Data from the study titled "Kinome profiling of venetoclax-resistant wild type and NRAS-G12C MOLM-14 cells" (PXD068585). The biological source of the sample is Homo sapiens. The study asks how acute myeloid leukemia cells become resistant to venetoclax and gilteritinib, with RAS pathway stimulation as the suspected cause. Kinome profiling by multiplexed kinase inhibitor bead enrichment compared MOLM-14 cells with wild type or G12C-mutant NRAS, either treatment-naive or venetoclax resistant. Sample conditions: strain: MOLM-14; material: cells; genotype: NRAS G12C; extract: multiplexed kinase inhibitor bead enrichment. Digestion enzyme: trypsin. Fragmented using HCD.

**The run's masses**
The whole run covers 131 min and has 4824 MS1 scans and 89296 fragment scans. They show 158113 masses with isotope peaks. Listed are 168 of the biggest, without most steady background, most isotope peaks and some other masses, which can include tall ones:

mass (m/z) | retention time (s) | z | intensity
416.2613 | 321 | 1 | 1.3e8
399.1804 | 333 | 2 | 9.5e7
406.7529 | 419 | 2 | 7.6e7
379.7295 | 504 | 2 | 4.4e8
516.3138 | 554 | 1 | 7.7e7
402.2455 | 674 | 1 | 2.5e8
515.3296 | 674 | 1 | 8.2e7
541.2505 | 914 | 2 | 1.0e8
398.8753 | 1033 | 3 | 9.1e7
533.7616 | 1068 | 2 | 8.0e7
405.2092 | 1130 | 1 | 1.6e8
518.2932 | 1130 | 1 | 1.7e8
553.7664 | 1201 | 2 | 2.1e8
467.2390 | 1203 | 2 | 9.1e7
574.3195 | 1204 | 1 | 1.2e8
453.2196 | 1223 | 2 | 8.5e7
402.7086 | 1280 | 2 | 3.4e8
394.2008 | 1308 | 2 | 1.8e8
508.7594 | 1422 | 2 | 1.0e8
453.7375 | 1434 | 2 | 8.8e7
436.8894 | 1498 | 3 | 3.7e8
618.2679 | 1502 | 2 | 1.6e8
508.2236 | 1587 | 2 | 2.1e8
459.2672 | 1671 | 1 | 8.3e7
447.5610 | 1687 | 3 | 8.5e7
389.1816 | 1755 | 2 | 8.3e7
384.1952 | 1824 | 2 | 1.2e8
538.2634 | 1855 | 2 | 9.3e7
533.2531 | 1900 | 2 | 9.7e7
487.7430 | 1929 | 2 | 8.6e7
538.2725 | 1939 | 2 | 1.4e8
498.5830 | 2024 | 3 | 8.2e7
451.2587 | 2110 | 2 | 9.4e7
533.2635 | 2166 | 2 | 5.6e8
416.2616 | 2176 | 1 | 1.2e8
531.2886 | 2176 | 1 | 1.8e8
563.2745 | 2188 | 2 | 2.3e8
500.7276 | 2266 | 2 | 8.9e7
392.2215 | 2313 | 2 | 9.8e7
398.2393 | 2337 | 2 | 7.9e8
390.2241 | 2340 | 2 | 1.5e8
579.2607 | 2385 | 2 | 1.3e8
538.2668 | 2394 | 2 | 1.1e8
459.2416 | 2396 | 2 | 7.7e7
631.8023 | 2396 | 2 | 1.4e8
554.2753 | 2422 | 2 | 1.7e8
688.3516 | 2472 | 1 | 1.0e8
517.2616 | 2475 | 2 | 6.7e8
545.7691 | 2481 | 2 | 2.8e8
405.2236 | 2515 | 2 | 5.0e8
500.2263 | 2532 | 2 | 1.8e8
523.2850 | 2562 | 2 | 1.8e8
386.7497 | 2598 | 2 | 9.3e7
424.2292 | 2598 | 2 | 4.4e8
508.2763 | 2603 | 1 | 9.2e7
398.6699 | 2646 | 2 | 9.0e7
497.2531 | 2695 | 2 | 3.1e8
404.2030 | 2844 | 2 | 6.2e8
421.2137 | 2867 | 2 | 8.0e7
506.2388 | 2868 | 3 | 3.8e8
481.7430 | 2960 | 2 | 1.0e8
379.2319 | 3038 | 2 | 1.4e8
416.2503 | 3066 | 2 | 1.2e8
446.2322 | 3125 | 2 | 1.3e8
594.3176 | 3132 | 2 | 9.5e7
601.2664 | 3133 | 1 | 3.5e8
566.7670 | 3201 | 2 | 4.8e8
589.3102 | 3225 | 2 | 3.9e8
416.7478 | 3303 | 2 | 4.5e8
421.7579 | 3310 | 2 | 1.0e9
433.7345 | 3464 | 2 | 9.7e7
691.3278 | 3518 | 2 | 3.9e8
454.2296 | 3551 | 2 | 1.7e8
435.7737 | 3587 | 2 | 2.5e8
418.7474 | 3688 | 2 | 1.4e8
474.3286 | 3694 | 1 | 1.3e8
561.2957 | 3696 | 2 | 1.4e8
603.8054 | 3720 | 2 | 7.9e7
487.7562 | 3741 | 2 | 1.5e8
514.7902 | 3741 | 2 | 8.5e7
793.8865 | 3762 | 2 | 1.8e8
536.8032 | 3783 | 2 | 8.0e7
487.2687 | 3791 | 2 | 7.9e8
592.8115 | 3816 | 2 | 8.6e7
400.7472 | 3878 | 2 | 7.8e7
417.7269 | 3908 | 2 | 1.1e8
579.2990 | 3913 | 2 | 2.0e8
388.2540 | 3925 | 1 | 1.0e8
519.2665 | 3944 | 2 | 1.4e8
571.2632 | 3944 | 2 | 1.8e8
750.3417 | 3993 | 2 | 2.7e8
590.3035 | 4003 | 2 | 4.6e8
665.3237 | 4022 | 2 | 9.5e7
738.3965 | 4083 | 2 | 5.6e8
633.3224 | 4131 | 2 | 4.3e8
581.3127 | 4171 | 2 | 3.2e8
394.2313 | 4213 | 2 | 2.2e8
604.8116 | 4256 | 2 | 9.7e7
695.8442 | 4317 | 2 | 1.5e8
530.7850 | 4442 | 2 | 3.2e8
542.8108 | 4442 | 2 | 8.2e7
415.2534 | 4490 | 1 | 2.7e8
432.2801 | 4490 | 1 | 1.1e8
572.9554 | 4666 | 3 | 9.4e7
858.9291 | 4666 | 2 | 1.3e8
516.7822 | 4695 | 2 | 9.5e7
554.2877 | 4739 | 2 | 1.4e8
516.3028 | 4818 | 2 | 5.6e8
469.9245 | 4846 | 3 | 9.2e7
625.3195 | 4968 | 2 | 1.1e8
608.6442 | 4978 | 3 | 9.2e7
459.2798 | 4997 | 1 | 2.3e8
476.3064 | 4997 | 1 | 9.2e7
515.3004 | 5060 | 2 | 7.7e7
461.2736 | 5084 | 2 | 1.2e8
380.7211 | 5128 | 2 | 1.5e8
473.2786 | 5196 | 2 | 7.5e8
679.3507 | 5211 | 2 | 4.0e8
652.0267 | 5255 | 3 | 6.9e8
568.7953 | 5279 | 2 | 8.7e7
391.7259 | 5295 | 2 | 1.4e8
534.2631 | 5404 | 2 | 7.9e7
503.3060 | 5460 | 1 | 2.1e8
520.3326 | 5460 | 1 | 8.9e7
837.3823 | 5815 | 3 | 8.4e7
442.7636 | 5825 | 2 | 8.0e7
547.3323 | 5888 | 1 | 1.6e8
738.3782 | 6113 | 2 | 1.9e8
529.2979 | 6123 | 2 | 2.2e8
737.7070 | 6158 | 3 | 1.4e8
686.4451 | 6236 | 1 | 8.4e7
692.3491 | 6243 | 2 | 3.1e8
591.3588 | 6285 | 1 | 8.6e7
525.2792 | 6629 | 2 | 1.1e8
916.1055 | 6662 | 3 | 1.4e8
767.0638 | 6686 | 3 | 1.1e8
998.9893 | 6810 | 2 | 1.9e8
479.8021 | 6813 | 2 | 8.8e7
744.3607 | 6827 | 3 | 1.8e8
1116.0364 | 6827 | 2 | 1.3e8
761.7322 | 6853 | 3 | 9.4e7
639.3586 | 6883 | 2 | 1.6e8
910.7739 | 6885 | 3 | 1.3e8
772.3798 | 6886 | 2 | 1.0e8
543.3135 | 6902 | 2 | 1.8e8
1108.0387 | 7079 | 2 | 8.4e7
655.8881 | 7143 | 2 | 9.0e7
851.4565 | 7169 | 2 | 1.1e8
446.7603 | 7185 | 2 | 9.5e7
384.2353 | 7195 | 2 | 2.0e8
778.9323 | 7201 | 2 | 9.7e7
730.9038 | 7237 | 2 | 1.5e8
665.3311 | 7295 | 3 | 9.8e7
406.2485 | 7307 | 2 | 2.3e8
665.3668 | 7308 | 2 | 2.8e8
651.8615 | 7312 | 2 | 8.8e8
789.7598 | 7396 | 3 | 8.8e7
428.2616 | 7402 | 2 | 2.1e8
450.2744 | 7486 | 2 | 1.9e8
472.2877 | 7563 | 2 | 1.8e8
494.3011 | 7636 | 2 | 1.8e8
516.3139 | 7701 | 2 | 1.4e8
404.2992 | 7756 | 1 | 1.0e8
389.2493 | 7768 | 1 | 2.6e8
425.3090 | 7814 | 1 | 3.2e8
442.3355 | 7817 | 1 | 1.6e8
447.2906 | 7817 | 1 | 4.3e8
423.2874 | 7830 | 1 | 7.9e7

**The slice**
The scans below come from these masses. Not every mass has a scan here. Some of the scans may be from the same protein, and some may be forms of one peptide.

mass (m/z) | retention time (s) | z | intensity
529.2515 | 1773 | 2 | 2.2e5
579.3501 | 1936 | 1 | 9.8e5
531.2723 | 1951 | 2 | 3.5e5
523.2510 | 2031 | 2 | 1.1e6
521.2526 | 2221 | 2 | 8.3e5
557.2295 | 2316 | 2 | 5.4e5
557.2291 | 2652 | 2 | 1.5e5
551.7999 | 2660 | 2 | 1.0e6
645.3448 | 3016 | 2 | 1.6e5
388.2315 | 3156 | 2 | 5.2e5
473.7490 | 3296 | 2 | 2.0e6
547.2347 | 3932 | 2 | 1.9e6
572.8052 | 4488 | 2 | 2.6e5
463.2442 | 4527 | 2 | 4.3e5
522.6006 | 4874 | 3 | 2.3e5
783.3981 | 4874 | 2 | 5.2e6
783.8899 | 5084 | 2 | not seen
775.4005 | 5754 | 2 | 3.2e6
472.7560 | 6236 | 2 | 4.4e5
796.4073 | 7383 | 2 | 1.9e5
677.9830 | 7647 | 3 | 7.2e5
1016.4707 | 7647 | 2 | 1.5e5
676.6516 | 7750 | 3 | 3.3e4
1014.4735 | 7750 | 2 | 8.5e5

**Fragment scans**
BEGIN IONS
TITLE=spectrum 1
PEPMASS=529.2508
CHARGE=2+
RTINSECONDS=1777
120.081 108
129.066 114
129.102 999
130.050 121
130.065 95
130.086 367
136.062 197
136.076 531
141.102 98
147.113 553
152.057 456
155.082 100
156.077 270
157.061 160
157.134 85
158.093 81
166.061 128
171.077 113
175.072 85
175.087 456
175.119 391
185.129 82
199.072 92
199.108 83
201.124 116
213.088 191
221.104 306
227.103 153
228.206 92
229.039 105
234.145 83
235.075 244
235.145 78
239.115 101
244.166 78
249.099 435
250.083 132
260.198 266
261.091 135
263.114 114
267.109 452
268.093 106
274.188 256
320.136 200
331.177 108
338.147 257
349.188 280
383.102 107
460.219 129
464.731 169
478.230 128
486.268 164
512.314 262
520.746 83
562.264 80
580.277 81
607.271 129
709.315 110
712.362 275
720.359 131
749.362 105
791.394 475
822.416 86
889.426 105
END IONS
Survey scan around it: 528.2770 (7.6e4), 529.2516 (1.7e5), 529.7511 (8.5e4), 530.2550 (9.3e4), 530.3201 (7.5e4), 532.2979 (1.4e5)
Shortlist: {"EHAIEEW[Oxidation]K": 0.90}
From: Mitogen-activated protein kinase 9 (MAPK9, P45984)
Explained peaks:
147.113  y1 +K
349.188  y2 +W[Oxidation]
478.230  y3 +E
607.271  y4 +E
720.359  y5 +I
791.394  y6 +A
464.731  y7²⁺ +H
267.109  b2 +EH
338.147  b3 +A
580.277  b5 +IE
709.315  b6 +E
129.102  y1-H2O
130.086  y1-NH3
331.177  y2-H2O
460.219  y3-H2O
249.099  b2-H2O
320.136  b3-H2O
562.264  b5-H2O
239.115  a2

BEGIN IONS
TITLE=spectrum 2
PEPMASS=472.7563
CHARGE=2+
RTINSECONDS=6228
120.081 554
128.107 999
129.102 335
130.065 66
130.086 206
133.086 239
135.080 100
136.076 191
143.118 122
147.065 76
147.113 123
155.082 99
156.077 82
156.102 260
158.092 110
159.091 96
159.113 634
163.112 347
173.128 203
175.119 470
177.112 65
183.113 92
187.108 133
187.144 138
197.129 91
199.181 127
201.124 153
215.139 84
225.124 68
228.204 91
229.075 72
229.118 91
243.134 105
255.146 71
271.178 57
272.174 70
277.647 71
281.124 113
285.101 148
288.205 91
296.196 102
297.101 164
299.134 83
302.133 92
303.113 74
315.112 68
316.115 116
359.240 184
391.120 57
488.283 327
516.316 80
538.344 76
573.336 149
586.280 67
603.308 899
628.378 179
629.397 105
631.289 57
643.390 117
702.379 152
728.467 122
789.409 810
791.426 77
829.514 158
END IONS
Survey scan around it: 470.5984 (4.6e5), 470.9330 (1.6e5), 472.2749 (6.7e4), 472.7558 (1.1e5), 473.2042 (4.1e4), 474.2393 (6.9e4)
Shortlist: {"[Acetyl]-ISVDEALR": 0.90}
From: Mitogen-activated protein kinase 9 (MAPK9, P45984)
Explained peaks:
175.119  y1 +R
288.205  y2 +L
359.240  y3 +A
488.283  y4 +E
603.308  y5 +D
702.379  y6 +V
789.409  y7 +S
156.102  b1 +[Acetyl]-I
243.134  b2 +S
158.092  y1-NH3
271.178  y2-NH3
225.124  b2-H2O
128.107  a1
215.139  a2
159.113  internal SV-CO
187.108  internal SV
302.133  internal SVD
316.115  internal DEA

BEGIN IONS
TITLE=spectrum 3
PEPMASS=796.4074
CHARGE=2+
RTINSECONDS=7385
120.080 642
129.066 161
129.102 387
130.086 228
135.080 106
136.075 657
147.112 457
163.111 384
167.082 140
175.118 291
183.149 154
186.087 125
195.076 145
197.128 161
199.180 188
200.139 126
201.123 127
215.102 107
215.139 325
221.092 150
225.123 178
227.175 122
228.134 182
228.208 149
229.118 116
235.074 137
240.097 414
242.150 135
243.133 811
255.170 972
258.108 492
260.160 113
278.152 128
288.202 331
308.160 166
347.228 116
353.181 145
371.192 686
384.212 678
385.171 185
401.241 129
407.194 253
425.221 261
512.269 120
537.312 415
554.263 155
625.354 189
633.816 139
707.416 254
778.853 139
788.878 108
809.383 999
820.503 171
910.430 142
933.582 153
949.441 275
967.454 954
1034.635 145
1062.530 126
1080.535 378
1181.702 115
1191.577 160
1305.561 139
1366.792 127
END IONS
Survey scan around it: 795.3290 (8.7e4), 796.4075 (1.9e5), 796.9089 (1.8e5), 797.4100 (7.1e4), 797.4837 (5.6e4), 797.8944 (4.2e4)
Shortlist: {"[Acetyl]-VIEQLGTPSAEFMK": 0.85}
From: Mitogen-activated protein kinase 9 (MAPK9, P45984)
Explained peaks:
147.112  y1 +K
278.152  y2 +M
425.221  y3 +F
554.263  y4 +E
809.383  y7 +PSA
910.430  y8 +T
967.454  y9 +G
1080.535  y10 +L
255.170  b2 +[Acetyl]-VI
384.212  b3 +E
512.269  b4 +Q
625.354  b5 +L
129.102  y1-H2O
130.086  y1-NH3
949.441  y9-H2O
1062.530  y10-H2O
1191.577  y11-NH3
227.175  a2
215.139  internal IE-CO
225.123  internal IE-H2O
240.097  internal EQ-H2O
242.150  internal QL
243.133  internal IE
258.108  internal EQ
353.181  internal IEQ-H2O
371.192  internal IEQ
385.171  internal PSAE
120.080  immonium F

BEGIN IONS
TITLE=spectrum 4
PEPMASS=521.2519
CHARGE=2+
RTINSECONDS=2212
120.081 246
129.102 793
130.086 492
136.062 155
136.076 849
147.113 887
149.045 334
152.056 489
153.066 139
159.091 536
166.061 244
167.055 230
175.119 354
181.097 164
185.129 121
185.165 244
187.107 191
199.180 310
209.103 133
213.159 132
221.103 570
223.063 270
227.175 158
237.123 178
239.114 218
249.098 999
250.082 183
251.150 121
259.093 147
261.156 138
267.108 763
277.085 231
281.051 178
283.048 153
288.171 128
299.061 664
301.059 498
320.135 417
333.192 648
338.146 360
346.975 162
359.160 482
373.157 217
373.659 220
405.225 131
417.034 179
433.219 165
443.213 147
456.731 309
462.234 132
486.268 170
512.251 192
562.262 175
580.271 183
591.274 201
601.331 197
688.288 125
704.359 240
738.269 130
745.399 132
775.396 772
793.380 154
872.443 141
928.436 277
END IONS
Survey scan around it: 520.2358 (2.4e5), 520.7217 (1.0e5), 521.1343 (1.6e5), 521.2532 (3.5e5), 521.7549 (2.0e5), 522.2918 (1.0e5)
Compared with scan 1, this peptide measures about 16.00 Da lighter. The peaks in common include that scan's b2, b3, b5 and y1. Moved by the same mass: that scan's y2 to 333.192, y3 to 462.234, y4 to 591.274, y5 to 704.359, y6 to 775.396.
Shortlist: {"EHAIEEWK": 0.99}
From: Mitogen-activated protein kinase 9 (MAPK9, P45984)
Explained peaks:
147.113  y1 +K
333.192  y2 +W
462.234  y3 +E
591.274  y4 +E
704.359  y5 +I
775.396  y6 +A
456.731  y7²⁺ +H
267.108  b2 +EH
338.146  b3 +A
580.271  b5 +IE
129.102  y1-H2O
130.086  y1-NH3
249.098  b2-H2O
320.135  b3-H2O
433.219  b4-H2O
562.262  b5-H2O
239.114  a2
512.251  prec-H2O²⁺
443.213  internal AIEE
159.091  immonium W

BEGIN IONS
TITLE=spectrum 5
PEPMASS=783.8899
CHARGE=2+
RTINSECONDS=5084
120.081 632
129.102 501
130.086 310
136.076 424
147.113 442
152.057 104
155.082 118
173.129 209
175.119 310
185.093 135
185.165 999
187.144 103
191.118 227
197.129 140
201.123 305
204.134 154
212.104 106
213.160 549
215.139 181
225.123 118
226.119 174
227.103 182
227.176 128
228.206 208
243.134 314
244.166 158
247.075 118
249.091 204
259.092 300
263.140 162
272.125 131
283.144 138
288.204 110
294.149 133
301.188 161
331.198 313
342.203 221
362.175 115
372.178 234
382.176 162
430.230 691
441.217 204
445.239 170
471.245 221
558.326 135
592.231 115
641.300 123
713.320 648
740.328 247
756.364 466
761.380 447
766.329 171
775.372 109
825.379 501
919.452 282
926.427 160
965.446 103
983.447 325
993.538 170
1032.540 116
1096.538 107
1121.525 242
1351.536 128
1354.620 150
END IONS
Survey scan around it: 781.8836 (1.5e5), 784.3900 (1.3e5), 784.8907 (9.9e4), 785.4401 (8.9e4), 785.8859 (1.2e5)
Shortlist: {"VIEQ[Deamidated]LGTPSAEFM[Oxidation]K": 0.99}
From: Mitogen-activated protein kinase 9 (MAPK9, P45984)
Explained peaks:
147.113  y1 +K
294.149  y2 +M[Oxidation]
441.217  y3 +F
641.300  y5 +AE
825.379  y7 +PS
926.427  y8 +T
983.447  y9 +G
1096.538  y10 +L
1354.620  y12 +EQ[Deamidated]
213.160  b2 +VI
342.203  b3 +E
471.245  b4 +Q[Deamidated]
129.102  y1-H2O
130.086  y1-NH3
761.380  y7-CH4SO
919.452  y9-CH4SO
965.446  y9-H2O
1032.540  y10-CH4SO
185.165  a2
775.372  prec-NH3²⁺
372.178  internal IEQ[Deamidated]
120.081  immonium F

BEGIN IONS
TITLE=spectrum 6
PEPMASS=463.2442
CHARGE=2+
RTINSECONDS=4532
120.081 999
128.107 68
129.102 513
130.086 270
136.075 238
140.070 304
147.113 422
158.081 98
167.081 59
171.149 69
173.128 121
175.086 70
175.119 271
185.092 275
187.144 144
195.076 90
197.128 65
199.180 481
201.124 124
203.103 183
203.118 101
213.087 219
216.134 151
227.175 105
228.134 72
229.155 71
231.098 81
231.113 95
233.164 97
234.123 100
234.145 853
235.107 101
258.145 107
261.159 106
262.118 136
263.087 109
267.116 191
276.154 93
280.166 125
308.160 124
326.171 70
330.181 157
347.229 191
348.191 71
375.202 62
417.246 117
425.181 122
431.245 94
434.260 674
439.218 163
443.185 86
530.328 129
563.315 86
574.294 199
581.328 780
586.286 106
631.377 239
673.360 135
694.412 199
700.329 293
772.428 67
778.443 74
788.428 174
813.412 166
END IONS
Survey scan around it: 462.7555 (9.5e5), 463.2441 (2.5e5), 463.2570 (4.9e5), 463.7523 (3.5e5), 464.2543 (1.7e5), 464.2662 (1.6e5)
Shortlist: {"M[Oxidation]FTILER": 0.99}
From: Exocyst complex component 3 (EXOC3, O60645)
Explained peaks:
175.119  y1 +R
417.246  y3 +LE
530.328  y4 +I
631.377  y5 +T
778.443  y6 +F
231.113  b2-CH4SO
267.116  a2
431.245  prec-CH4SO²⁺
120.081  immonium F

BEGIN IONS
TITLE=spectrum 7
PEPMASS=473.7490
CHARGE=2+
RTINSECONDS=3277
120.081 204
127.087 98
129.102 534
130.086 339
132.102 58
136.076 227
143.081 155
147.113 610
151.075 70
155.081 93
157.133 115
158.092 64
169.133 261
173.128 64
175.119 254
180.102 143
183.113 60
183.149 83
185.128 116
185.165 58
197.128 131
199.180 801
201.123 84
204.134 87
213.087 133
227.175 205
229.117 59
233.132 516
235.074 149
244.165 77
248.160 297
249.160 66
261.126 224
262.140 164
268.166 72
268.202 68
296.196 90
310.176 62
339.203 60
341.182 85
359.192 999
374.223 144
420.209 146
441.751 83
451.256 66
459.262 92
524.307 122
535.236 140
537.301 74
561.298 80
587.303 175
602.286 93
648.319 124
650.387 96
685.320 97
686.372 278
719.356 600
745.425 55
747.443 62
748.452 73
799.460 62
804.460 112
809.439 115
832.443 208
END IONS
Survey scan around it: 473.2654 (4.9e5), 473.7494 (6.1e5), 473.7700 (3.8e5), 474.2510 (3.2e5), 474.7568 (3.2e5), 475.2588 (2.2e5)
Shortlist: {"M[Oxidation]LVIDPDK": 0.99}
From: Mitogen-activated protein kinase 9 (MAPK9, P45984)
Explained peaks:
147.113  y1 +K
262.140  y2 +D
359.192  y3 +P
587.303  y5 +ID
686.372  y6 +V
799.460  y7 +L
261.126  b2 +M[Oxidation]L
129.102  y1-H2O
130.086  y1-NH3
341.182  y3-H2O
197.128  b2-CH4SO
296.196  b3-CH4SO
524.307  b5-CH4SO
233.132  a2
441.751  prec-CH4SO²⁺
Probably mixed in: IIALDGDTK (2+), giving b2 227.175, y2 248.160, y4 420.209, y5 535.236, y6 648.319, y7 719.356, y8 832.443

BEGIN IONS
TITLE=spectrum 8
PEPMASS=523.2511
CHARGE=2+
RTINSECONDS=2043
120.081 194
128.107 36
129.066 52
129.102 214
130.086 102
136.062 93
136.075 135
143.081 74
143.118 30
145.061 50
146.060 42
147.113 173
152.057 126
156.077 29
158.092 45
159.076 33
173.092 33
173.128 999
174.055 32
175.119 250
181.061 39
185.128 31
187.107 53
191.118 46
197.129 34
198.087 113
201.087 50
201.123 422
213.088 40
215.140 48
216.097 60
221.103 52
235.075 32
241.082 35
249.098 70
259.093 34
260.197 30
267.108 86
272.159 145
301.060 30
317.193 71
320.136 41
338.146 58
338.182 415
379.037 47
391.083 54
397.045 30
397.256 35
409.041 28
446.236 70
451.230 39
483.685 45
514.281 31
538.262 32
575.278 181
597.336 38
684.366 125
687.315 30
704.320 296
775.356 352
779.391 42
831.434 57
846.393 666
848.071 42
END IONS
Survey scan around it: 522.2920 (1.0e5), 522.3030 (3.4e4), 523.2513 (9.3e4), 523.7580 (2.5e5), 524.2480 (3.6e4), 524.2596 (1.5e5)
Shortlist: {"EHAIEEW[Trp->Kynurenin]K": 0.40}
From: Mitogen-activated protein kinase 9 (MAPK9, P45984), if the peptide is right
Explained peaks:
147.113  y1 +K
779.391  y6
267.108  b2 +EH
338.146  b3 +A
451.230  b4 +I
129.102  y1-H2O
130.086  y1-NH3
249.098  b2-H2O
320.136  b3-H2O

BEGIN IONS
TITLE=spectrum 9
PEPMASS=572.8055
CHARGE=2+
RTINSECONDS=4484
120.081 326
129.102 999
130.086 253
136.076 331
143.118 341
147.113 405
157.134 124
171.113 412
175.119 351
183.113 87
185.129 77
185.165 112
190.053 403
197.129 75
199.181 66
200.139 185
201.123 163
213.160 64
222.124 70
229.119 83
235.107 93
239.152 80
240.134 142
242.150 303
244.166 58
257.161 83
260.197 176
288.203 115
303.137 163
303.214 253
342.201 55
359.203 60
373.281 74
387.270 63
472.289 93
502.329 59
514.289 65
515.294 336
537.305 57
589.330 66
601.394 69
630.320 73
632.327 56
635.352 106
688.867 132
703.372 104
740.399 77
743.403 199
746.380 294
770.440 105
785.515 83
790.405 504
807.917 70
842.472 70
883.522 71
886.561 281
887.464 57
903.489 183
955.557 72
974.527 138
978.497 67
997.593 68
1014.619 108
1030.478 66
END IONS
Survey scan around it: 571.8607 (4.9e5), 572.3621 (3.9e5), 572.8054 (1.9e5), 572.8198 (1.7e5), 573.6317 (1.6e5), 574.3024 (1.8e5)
Shortlist: {"[Acetyl]-M[Oxidation]LVIDPDKR": 0.90}
From: Mitogen-activated protein kinase 9 (MAPK9, P45984)
Explained peaks:
175.119  y1 +R
303.214  y2 +K
743.403  y6
842.472  y7 +V
955.557  y8 +L
190.053  b1 +[Acetyl]-M[Oxidation]
303.137  b2 +L
515.294  b4 +VI
630.320  b5 +D

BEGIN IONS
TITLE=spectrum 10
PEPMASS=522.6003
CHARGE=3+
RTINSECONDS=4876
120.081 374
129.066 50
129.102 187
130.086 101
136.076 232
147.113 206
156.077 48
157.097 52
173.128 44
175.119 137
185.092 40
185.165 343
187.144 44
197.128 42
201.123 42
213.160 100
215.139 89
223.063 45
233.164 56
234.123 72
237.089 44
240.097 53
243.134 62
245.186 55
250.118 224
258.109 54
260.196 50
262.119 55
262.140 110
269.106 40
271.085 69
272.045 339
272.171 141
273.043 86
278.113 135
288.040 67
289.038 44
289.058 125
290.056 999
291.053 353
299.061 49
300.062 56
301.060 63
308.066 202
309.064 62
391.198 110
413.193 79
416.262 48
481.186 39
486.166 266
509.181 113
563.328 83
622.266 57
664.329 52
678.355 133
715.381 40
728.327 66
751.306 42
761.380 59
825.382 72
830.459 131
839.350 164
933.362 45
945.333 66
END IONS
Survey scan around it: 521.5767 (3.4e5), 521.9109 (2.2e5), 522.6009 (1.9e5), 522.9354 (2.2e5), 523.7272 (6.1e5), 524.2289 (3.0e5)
Against scan 5, this peptide measures about 0.99 Da lighter. The peaks in common include scan 5's b2, y1 and y7.
Shortlist: {"VIEQLGTPSAEFM[Oxidation]K": 0.90}
From: Mitogen-activated protein kinase 9 (MAPK9, P45984)
Explained peaks:
147.113  y1 +K
728.327  y6
825.382  y7 +P
413.193  y7²⁺
213.160  b2 +VI
129.102  y1-H2O
130.086  y1-NH3
664.329  y6-CH4SO
761.380  y7-CH4SO
185.165  a2
120.081  immonium F

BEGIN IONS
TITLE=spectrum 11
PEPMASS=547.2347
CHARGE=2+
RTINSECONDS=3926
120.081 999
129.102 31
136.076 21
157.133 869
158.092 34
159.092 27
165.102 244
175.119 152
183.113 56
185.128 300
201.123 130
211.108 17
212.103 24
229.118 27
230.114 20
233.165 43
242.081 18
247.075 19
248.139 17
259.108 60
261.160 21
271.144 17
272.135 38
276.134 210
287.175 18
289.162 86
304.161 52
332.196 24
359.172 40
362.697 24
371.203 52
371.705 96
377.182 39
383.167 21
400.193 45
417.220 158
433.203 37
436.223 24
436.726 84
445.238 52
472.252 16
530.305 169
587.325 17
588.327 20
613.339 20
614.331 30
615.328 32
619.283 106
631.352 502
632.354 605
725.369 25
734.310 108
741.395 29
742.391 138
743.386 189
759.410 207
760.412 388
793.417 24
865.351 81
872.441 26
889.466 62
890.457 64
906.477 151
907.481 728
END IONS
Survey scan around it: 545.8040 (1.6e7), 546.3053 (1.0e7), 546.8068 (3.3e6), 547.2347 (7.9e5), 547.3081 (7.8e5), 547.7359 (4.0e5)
Shortlist: {"EVMDWEER": 0.90}
From: Mitogen-activated protein kinase 9 (MAPK9, P45984)
Explained peaks:
175.119  y1 +R
304.161  y2 +E
433.203  y3 +E
619.283  y4 +W
734.310  y5 +D
865.351  y6 +M
229.118  b2 +EV
158.092  y1-NH3
211.108  b2-H2O
201.123  a2
159.092  immonium W
Probably mixed in: AIFQTIQNR (2+), giving b2 185.128, y2 289.162, b3 332.196, y3 417.220, y4 530.305, y5 631.352, y6 759.410, y7 906.477

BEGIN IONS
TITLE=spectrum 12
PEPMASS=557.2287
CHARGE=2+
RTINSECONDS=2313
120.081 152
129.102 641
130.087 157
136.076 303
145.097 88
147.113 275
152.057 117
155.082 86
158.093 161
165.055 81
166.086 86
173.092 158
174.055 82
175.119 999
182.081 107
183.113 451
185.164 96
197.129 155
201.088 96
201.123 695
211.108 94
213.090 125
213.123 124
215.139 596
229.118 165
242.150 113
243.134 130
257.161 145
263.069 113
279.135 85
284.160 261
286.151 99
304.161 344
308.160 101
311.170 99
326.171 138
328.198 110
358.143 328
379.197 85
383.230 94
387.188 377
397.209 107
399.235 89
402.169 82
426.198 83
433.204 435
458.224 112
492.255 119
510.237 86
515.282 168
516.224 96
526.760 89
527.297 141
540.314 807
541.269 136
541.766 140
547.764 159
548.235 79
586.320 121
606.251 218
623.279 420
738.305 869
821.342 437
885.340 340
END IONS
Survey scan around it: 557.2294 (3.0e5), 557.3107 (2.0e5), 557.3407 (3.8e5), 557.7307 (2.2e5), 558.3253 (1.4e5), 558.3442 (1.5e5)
Compared with scan 11, this peptide measures about 19.99 Da heavier. Recurring here: scan 11's b2, y1, y2 and y3. Shifted by that mass: scan 11's y6 to 885.340.
Shortlist: {"EVM[Oxidation]DW[Trp->Kynurenin]EER": 0.90}
From: Mitogen-activated protein kinase 9 (MAPK9, P45984)
Explained peaks:
175.119  y1 +R
304.161  y2 +E
433.204  y3 +E
623.279  y4 +W[Trp->Kynurenin]
738.305  y5 +D
885.340  y6 +M[Oxidation]
229.118  b2 +EV
158.093  y1-NH3
286.151  y2-H2O
606.251  y4-NH3
821.342  y6-CH4SO
211.108  b2-H2O
358.143  b3-H2O
201.123  a2

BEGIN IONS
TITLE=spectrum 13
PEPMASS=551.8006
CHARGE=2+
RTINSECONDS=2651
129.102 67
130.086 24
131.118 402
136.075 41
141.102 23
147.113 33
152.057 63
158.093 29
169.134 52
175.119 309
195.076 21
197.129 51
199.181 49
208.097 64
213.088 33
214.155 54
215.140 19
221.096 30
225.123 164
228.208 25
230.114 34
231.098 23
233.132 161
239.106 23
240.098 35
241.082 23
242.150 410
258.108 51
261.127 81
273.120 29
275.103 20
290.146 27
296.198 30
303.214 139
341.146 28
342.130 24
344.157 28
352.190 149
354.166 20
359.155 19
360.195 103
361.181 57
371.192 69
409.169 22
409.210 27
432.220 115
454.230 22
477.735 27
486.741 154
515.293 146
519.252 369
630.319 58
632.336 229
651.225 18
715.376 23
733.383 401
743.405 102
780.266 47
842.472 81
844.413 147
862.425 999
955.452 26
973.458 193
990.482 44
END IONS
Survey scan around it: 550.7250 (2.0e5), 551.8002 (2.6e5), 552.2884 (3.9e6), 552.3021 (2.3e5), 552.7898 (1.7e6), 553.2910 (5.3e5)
Against scan 9, the neutral mass is about 42.01 Da lighter. Recurring here: that scan's y1, y2, y6 and y7. Shifted by that mass: that scan's b2 to 261.127.
Shortlist: {"M[Oxidation]LVIDPDKR": 0.99}
From: Mitogen-activated protein kinase 9 (MAPK9, P45984)
Explained peaks:
175.119  y1 +R
303.214  y2 +K
515.293  y4 +PD
630.319  y5 +D
743.405  y6 +I
842.472  y7 +V
261.127  b2 +M[Oxidation]L
360.195  b3 +V
158.093  y1-NH3
197.129  b2-CH4SO
296.198  b3-CH4SO
233.132  a2

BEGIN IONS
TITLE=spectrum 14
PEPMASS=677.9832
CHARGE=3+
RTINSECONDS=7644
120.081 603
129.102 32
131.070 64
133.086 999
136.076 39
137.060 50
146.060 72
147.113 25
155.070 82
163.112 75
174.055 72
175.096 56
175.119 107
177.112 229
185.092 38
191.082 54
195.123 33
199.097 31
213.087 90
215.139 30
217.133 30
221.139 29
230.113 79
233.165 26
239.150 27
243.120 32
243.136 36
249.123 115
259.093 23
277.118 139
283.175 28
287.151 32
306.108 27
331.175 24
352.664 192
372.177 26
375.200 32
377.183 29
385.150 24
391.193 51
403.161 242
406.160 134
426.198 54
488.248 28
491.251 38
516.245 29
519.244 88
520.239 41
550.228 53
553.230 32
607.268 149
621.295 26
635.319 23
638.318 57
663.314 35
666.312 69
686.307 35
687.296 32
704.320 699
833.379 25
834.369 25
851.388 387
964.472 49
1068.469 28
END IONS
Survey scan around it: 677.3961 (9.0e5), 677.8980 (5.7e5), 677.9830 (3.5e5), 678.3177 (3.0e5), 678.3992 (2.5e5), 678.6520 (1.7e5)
Shortlist: {"FEELFPDW[Trp->Kynurenin]IFPSESER": 0.85}
From: Mitogen-activated protein kinase 9 (MAPK9, P45984)
Explained peaks:
175.119  y1 +R
391.193  y3 +SE
520.239  y4 +E
607.268  y5 +S
704.320  y6 +P
352.664  y6²⁺
851.388  y7 +F
426.198  y7²⁺
964.472  y8 +I
277.118  b2 +FE
406.160  b3 +E
519.244  b4 +L
666.312  b5 +F
1068.469  b8 +PDW[Trp->Kynurenin]
686.307  y6-H2O
687.296  y6-NH3
833.379  y7-H2O
834.369  y7-NH3
249.123  a2
491.251  a4
638.318  a5
185.092  internal PS
213.087  internal PD
215.139  internal EL-CO
243.136  internal EL
259.093  internal EE
306.108  internal DW[Trp->Kynurenin]
372.177  internal EEL
403.161  internal PDW[Trp->Kynurenin]
516.245  internal PDW[Trp->Kynurenin]I
550.228  internal FPDW[Trp->Kynurenin]
663.314  internal PDW[Trp->Kynurenin]IF
120.081  immonium F

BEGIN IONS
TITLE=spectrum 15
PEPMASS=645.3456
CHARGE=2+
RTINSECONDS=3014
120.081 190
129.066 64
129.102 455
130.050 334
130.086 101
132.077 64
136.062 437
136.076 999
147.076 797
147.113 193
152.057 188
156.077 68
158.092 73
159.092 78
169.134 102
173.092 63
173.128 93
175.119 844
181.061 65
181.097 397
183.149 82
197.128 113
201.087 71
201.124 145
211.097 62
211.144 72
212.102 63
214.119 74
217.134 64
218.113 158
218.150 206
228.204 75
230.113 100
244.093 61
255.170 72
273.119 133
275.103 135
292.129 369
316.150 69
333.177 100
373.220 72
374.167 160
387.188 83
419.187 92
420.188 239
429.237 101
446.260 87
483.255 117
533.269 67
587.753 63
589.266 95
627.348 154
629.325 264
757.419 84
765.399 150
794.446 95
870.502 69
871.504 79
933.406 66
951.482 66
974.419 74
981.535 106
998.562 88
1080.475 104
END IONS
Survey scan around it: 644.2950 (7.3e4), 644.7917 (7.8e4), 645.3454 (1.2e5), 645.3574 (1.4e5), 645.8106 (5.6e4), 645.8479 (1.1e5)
Shortlist: {"YQQLKPIGSGAQ": 0.99}
From: Mitogen-activated protein kinase 9 (MAPK9, P45984)
Explained peaks:
147.076  y1 +Q
218.113  y2 +A
419.187  y5 +GSG
629.325  y7 +PI
757.419  y8 +K
870.502  y9 +L
998.562  y10 +Q
292.129  b2 +YQ
420.188  b3 +Q
533.269  b4 +L
871.504  b7 +KPI
129.066  y1-H2O
130.050  y1-NH3
201.087  y2-NH3
981.535  y10-NH3
275.103  b2-NH3
273.119  internal GSGA
483.255  internal PIGSGA
136.076  immonium Y

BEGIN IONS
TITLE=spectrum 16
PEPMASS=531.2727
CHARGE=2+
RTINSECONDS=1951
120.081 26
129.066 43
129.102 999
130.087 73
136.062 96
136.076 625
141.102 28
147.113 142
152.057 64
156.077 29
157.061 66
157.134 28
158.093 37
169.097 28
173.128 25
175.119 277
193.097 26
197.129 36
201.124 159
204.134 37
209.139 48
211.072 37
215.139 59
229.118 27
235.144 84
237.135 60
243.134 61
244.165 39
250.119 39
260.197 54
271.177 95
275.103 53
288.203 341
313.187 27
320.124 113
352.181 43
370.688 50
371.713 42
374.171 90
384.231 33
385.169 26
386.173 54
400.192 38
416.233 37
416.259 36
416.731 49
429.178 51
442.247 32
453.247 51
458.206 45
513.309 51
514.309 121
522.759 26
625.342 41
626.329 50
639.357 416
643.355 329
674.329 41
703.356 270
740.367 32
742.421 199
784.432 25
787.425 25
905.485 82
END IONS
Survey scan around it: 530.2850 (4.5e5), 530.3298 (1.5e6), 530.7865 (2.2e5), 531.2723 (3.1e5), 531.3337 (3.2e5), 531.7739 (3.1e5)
Shortlist: {"[Acetyl]-NYVENRPK": 0.90}
From: Mitogen-activated protein kinase 9 (MAPK9, P45984) (or a close relative)
Explained peaks:
147.113  y1 +K
244.165  y2 +P
514.309  y4 +NR
643.355  y5 +E
742.421  y6 +V
371.713  y6²⁺
905.485  y7 +Y
453.247  y7²⁺
157.061  b1 +[Acetyl]-N
320.124  b2 +Y
129.102  y1-H2O
130.087  y1-NH3
625.342  y5-H2O
626.329  y5-NH3
129.066  a1
522.759  prec-NH3²⁺
400.192  internal ENR
136.076  immonium Y

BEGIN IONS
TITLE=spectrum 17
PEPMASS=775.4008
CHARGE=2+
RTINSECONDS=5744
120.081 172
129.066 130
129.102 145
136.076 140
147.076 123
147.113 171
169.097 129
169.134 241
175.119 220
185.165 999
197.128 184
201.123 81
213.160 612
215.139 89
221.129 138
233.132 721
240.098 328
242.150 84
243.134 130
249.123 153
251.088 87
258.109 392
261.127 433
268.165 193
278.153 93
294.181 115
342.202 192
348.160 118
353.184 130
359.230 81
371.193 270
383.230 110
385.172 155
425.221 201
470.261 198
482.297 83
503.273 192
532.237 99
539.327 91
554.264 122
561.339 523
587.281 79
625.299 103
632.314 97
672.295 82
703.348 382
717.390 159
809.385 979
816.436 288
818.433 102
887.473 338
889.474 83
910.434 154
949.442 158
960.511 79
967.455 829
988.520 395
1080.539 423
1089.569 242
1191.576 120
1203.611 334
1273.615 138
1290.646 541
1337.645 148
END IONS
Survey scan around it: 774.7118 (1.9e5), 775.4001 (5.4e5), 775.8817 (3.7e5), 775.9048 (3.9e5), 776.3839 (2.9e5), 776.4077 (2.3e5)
Relative to scan 10, the neutral mass is about 15.99 Da lighter. Shared peaks include scan 10's b2 and y1. Shifted by that mass: scan 10's y7 to 809.385.
Shortlist: {"VIEQLGTPSAEFMK": 0.99}
From: Mitogen-activated protein kinase 9 (MAPK9, P45984)
Explained peaks:
147.113  y1 +K
278.153  y2 +M
425.221  y3 +F
554.264  y4 +E
625.299  y5 +A
809.385  y7 +PS
910.434  y8 +T
967.455  y9 +G
1080.539  y10 +L
1337.645  y12 +EQ
213.160  b2 +VI
342.202  b3 +E
470.261  b4 +Q
129.102  y1-H2O
261.127  y2-NH3
949.442  y9-H2O
1191.576  y11-NH3
185.165  a2
215.139  internal IE-CO
240.098  internal EQ-H2O
242.150  internal QL
243.134  internal IE
258.109  internal EQ
353.184  internal IEQ-H2O
371.193  internal IEQ
385.172  internal PSAE
532.237  internal PSAEF
120.081  immonium F
Probably mixed in: TFVEVDENGTQAAAATGAVVSER (3+), giving y1 175.119, b2 249.123, y7 717.390, y8 818.433, y9 889.474, y10 960.511

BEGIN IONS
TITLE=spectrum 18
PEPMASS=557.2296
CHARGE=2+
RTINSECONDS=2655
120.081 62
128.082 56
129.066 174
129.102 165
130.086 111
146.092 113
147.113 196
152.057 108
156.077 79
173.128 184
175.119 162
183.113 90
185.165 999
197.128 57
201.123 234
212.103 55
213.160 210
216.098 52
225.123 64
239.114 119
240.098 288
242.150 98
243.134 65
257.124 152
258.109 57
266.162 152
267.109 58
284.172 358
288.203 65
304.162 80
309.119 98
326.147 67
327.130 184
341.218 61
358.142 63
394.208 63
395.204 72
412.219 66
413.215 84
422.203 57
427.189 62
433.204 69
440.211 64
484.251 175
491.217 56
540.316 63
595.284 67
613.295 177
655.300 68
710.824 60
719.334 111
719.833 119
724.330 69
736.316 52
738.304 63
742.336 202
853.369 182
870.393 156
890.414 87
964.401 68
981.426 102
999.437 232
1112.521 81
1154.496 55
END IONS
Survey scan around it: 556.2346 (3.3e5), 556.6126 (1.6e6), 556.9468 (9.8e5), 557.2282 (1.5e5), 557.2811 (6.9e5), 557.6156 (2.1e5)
Shortlist: {"EVM[Oxidation]DW[Trp->Kynurenin]EER": 0.40}
From: Mitogen-activated protein kinase 9 (MAPK9, P45984), if the peptide is right
Explained peaks:
175.119  y1 +R
304.162  y2 +E
433.204  y3 +E
738.304  y5 +DW[Trp->Kynurenin]
358.142  b3-H2O
201.123  a2

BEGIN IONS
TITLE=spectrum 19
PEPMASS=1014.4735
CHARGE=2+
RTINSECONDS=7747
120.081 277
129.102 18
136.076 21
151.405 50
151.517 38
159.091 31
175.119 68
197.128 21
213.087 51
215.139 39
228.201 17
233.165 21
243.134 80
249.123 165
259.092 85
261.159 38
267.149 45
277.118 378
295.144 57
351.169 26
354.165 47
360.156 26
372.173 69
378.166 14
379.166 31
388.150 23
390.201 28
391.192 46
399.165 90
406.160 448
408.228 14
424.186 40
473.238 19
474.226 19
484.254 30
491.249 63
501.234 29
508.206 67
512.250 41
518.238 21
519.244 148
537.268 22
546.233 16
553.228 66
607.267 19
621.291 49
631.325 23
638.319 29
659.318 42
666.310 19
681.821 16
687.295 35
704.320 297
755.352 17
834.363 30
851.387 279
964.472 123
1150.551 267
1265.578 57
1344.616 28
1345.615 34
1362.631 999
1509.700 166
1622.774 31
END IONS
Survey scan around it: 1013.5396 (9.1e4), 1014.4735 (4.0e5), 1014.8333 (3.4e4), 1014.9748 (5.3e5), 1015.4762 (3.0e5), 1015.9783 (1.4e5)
Relative to scan 14, the neutral mass is about 4.00 Da lighter. The peaks in common include scan 14's b4, b5, y1, y3, y5, y6, y7 and y8.
Shortlist: {"FEELFPDWIFPSESER": 0.99}
From: Mitogen-activated protein kinase 9 (MAPK9, P45984)
Explained peaks:
175.119  y1 +R
391.192  y3 +SE
607.267  y5 +SE
704.320  y6 +P
851.387  y7 +F
964.472  y8 +I
1150.551  y9 +W
1265.578  y10 +D
1362.631  y11 +P
681.821  y11²⁺
1509.700  y12 +F
755.352  y12²⁺
1622.774  y13 +L
277.118  b2 +FE
406.160  b3 +E
519.244  b4 +L
666.310  b5 +F
687.295  y6-NH3
834.363  y7-NH3
474.226  y8-NH3²⁺
1344.616  y11-H2O
1345.615  y11-NH3
388.150  b3-H2O
501.234  b4-H2O
249.123  a2
378.166  a3
491.249  a4
638.319  a5
213.087  internal PD
215.139  internal EL-CO
233.165  internal LF-CO
243.134  internal EL
259.092  internal EE
261.159  internal LF
354.165  internal EEL-H2O
360.156  internal FPD
372.173  internal EEL
390.201  internal ELF
399.165  internal PDW
473.238  internal LFPD
512.250  internal PDWI
546.233  internal FPDW
659.318  internal PDWIF
120.081  immonium F
159.091  immonium W

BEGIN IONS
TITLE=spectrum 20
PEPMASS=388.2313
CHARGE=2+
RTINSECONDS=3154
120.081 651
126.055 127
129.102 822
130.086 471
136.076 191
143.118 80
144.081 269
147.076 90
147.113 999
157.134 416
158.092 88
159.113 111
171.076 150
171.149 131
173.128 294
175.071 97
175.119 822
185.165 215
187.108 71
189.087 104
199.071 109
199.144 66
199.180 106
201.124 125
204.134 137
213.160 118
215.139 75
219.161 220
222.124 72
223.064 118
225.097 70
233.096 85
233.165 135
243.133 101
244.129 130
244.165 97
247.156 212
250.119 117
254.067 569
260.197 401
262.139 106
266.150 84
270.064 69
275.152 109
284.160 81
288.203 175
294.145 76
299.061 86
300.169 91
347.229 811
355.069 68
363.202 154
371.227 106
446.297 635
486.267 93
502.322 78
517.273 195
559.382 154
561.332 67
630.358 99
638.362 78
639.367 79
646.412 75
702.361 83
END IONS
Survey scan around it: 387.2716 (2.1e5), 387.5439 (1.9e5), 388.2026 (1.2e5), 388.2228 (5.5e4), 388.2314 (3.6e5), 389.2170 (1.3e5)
Shortlist: {"ESIVSLK": 0.99}
From: Exocyst complex component 3 (EXOC3, O60645)
Explained peaks:
147.113  y1 +K
260.197  y2 +L
347.229  y3 +S
446.297  y4 +V
559.382  y5 +I
646.412  y6 +S
129.102  y1-H2O
130.086  y1-NH3
215.139  y4-NH3²⁺
199.071  b2-H2O
189.087  a2

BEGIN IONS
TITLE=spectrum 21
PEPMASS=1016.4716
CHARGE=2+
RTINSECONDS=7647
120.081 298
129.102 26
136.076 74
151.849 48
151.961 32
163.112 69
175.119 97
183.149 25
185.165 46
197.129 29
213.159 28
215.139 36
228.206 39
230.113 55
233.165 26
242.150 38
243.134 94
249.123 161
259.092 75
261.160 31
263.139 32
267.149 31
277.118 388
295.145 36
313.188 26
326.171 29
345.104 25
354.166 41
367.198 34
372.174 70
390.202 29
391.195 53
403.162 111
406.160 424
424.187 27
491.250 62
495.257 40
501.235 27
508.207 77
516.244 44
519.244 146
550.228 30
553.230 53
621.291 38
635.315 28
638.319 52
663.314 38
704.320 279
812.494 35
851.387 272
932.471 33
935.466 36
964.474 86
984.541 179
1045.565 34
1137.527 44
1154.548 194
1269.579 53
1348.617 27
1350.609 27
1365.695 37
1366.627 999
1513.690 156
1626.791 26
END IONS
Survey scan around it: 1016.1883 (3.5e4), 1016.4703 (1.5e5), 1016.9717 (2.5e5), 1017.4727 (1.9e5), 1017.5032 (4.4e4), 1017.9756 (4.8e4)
The same neutral mass as scan 14, at another charge and at about the same time. Recurring here: that scan's b2, b3, b4, y1, y3, y6, y7 and y8.
Shortlist: {"FEELFPDW[Trp->Kynurenin]IFPSESER": 0.90}
From: Mitogen-activated protein kinase 9 (MAPK9, P45984)
Explained peaks:
175.119  y1 +R
391.195  y3 +SE
704.320  y6 +PSE
851.387  y7 +F
964.474  y8 +I
1154.548  y9 +W[Trp->Kynurenin]
1269.579  y10 +D
1366.627  y11 +P
1513.690  y12 +F
1626.791  y13 +L
277.118  b2 +FE
406.160  b3 +E
519.244  b4 +L
1137.527  y9-NH3
1348.617  y11-H2O
501.235  b4-H2O
249.123  a2
491.250  a4
215.139  internal EL-CO
233.165  internal LF-CO
243.134  internal EL
259.092  internal EE
261.160  internal LF
354.166  internal EEL-H2O
372.174  internal EEL
390.202  internal ELF
403.162  internal PDW[Trp->Kynurenin]
516.244  internal PDW[Trp->Kynurenin]I
550.228  internal FPDW[Trp->Kynurenin]
663.314  internal PDW[Trp->Kynurenin]IF
120.081  immonium F

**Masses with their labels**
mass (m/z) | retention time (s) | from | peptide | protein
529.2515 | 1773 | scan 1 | EHAIEEW[Oxidation]K | MAPK9
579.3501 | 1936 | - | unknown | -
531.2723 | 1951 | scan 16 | [Acetyl]-NYVENRPK | MAPK9 (or a close relative)
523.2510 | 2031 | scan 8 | EHAIEEW[Trp->Kynurenin]K (only a guess) | MAPK9, if the peptide is right
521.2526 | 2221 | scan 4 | EHAIEEWK | MAPK9
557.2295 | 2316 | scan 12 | EVM[Oxidation]DW[Trp->Kynurenin]EER | MAPK9
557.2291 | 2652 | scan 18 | EVM[Oxidation]DW[Trp->Kynurenin]EER (only a guess) | MAPK9, if the peptide is right
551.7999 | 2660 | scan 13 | M[Oxidation]LVIDPDKR | MAPK9
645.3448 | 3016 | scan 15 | YQQLKPIGSGAQ | MAPK9
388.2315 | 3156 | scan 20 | ESIVSLK | EXOC3
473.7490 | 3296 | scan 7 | M[Oxidation]LVIDPDK | MAPK9
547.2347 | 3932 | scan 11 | EVMDWEER | MAPK9
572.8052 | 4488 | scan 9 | [Acetyl]-M[Oxidation]LVIDPDKR | MAPK9
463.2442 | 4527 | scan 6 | M[Oxidation]FTILER | EXOC3
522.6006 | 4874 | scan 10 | VIEQLGTPSAEFM[Oxidation]K | MAPK9
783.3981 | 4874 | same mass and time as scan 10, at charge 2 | VIEQLGTPSAEFM[Oxidation]K | MAPK9
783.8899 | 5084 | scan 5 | VIEQ[Deamidated]LGTPSAEFM[Oxidation]K | MAPK9
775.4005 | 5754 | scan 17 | VIEQLGTPSAEFMK | MAPK9
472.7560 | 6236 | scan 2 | [Acetyl]-ISVDEALR | MAPK9
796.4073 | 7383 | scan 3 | [Acetyl]-VIEQLGTPSAEFMK | MAPK9
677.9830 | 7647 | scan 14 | FEELFPDW[Trp->Kynurenin]IFPSESER | MAPK9
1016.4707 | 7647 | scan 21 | FEELFPDW[Trp->Kynurenin]IFPSESER | MAPK9
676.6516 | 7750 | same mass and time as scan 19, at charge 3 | FEELFPDWIFPSESER | MAPK9
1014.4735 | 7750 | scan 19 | FEELFPDWIFPSESER | MAPK9

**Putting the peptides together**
- Scans 1, 2, 3, 4, 5, 7, 9, 10, 11, 12, 13, 14, 15, 16, 17, 19 and 21: 9 peptides of Mitogen-activated protein kinase 9 (MAPK9, P45984). These scans cover residues 26-37, 237-250, 258-265, 271-286, 301-317, 346-353 and 359-366 of its 424 residues. 1 of the peptides could also come from a close relative. Scans 8 and 18 may belong here too.
- Scans 6 and 20: 2 peptides of Exocyst complex component 3 (EXOC3, O60645). These scans cover residues 248-254 and 502-508 of its 745 residues.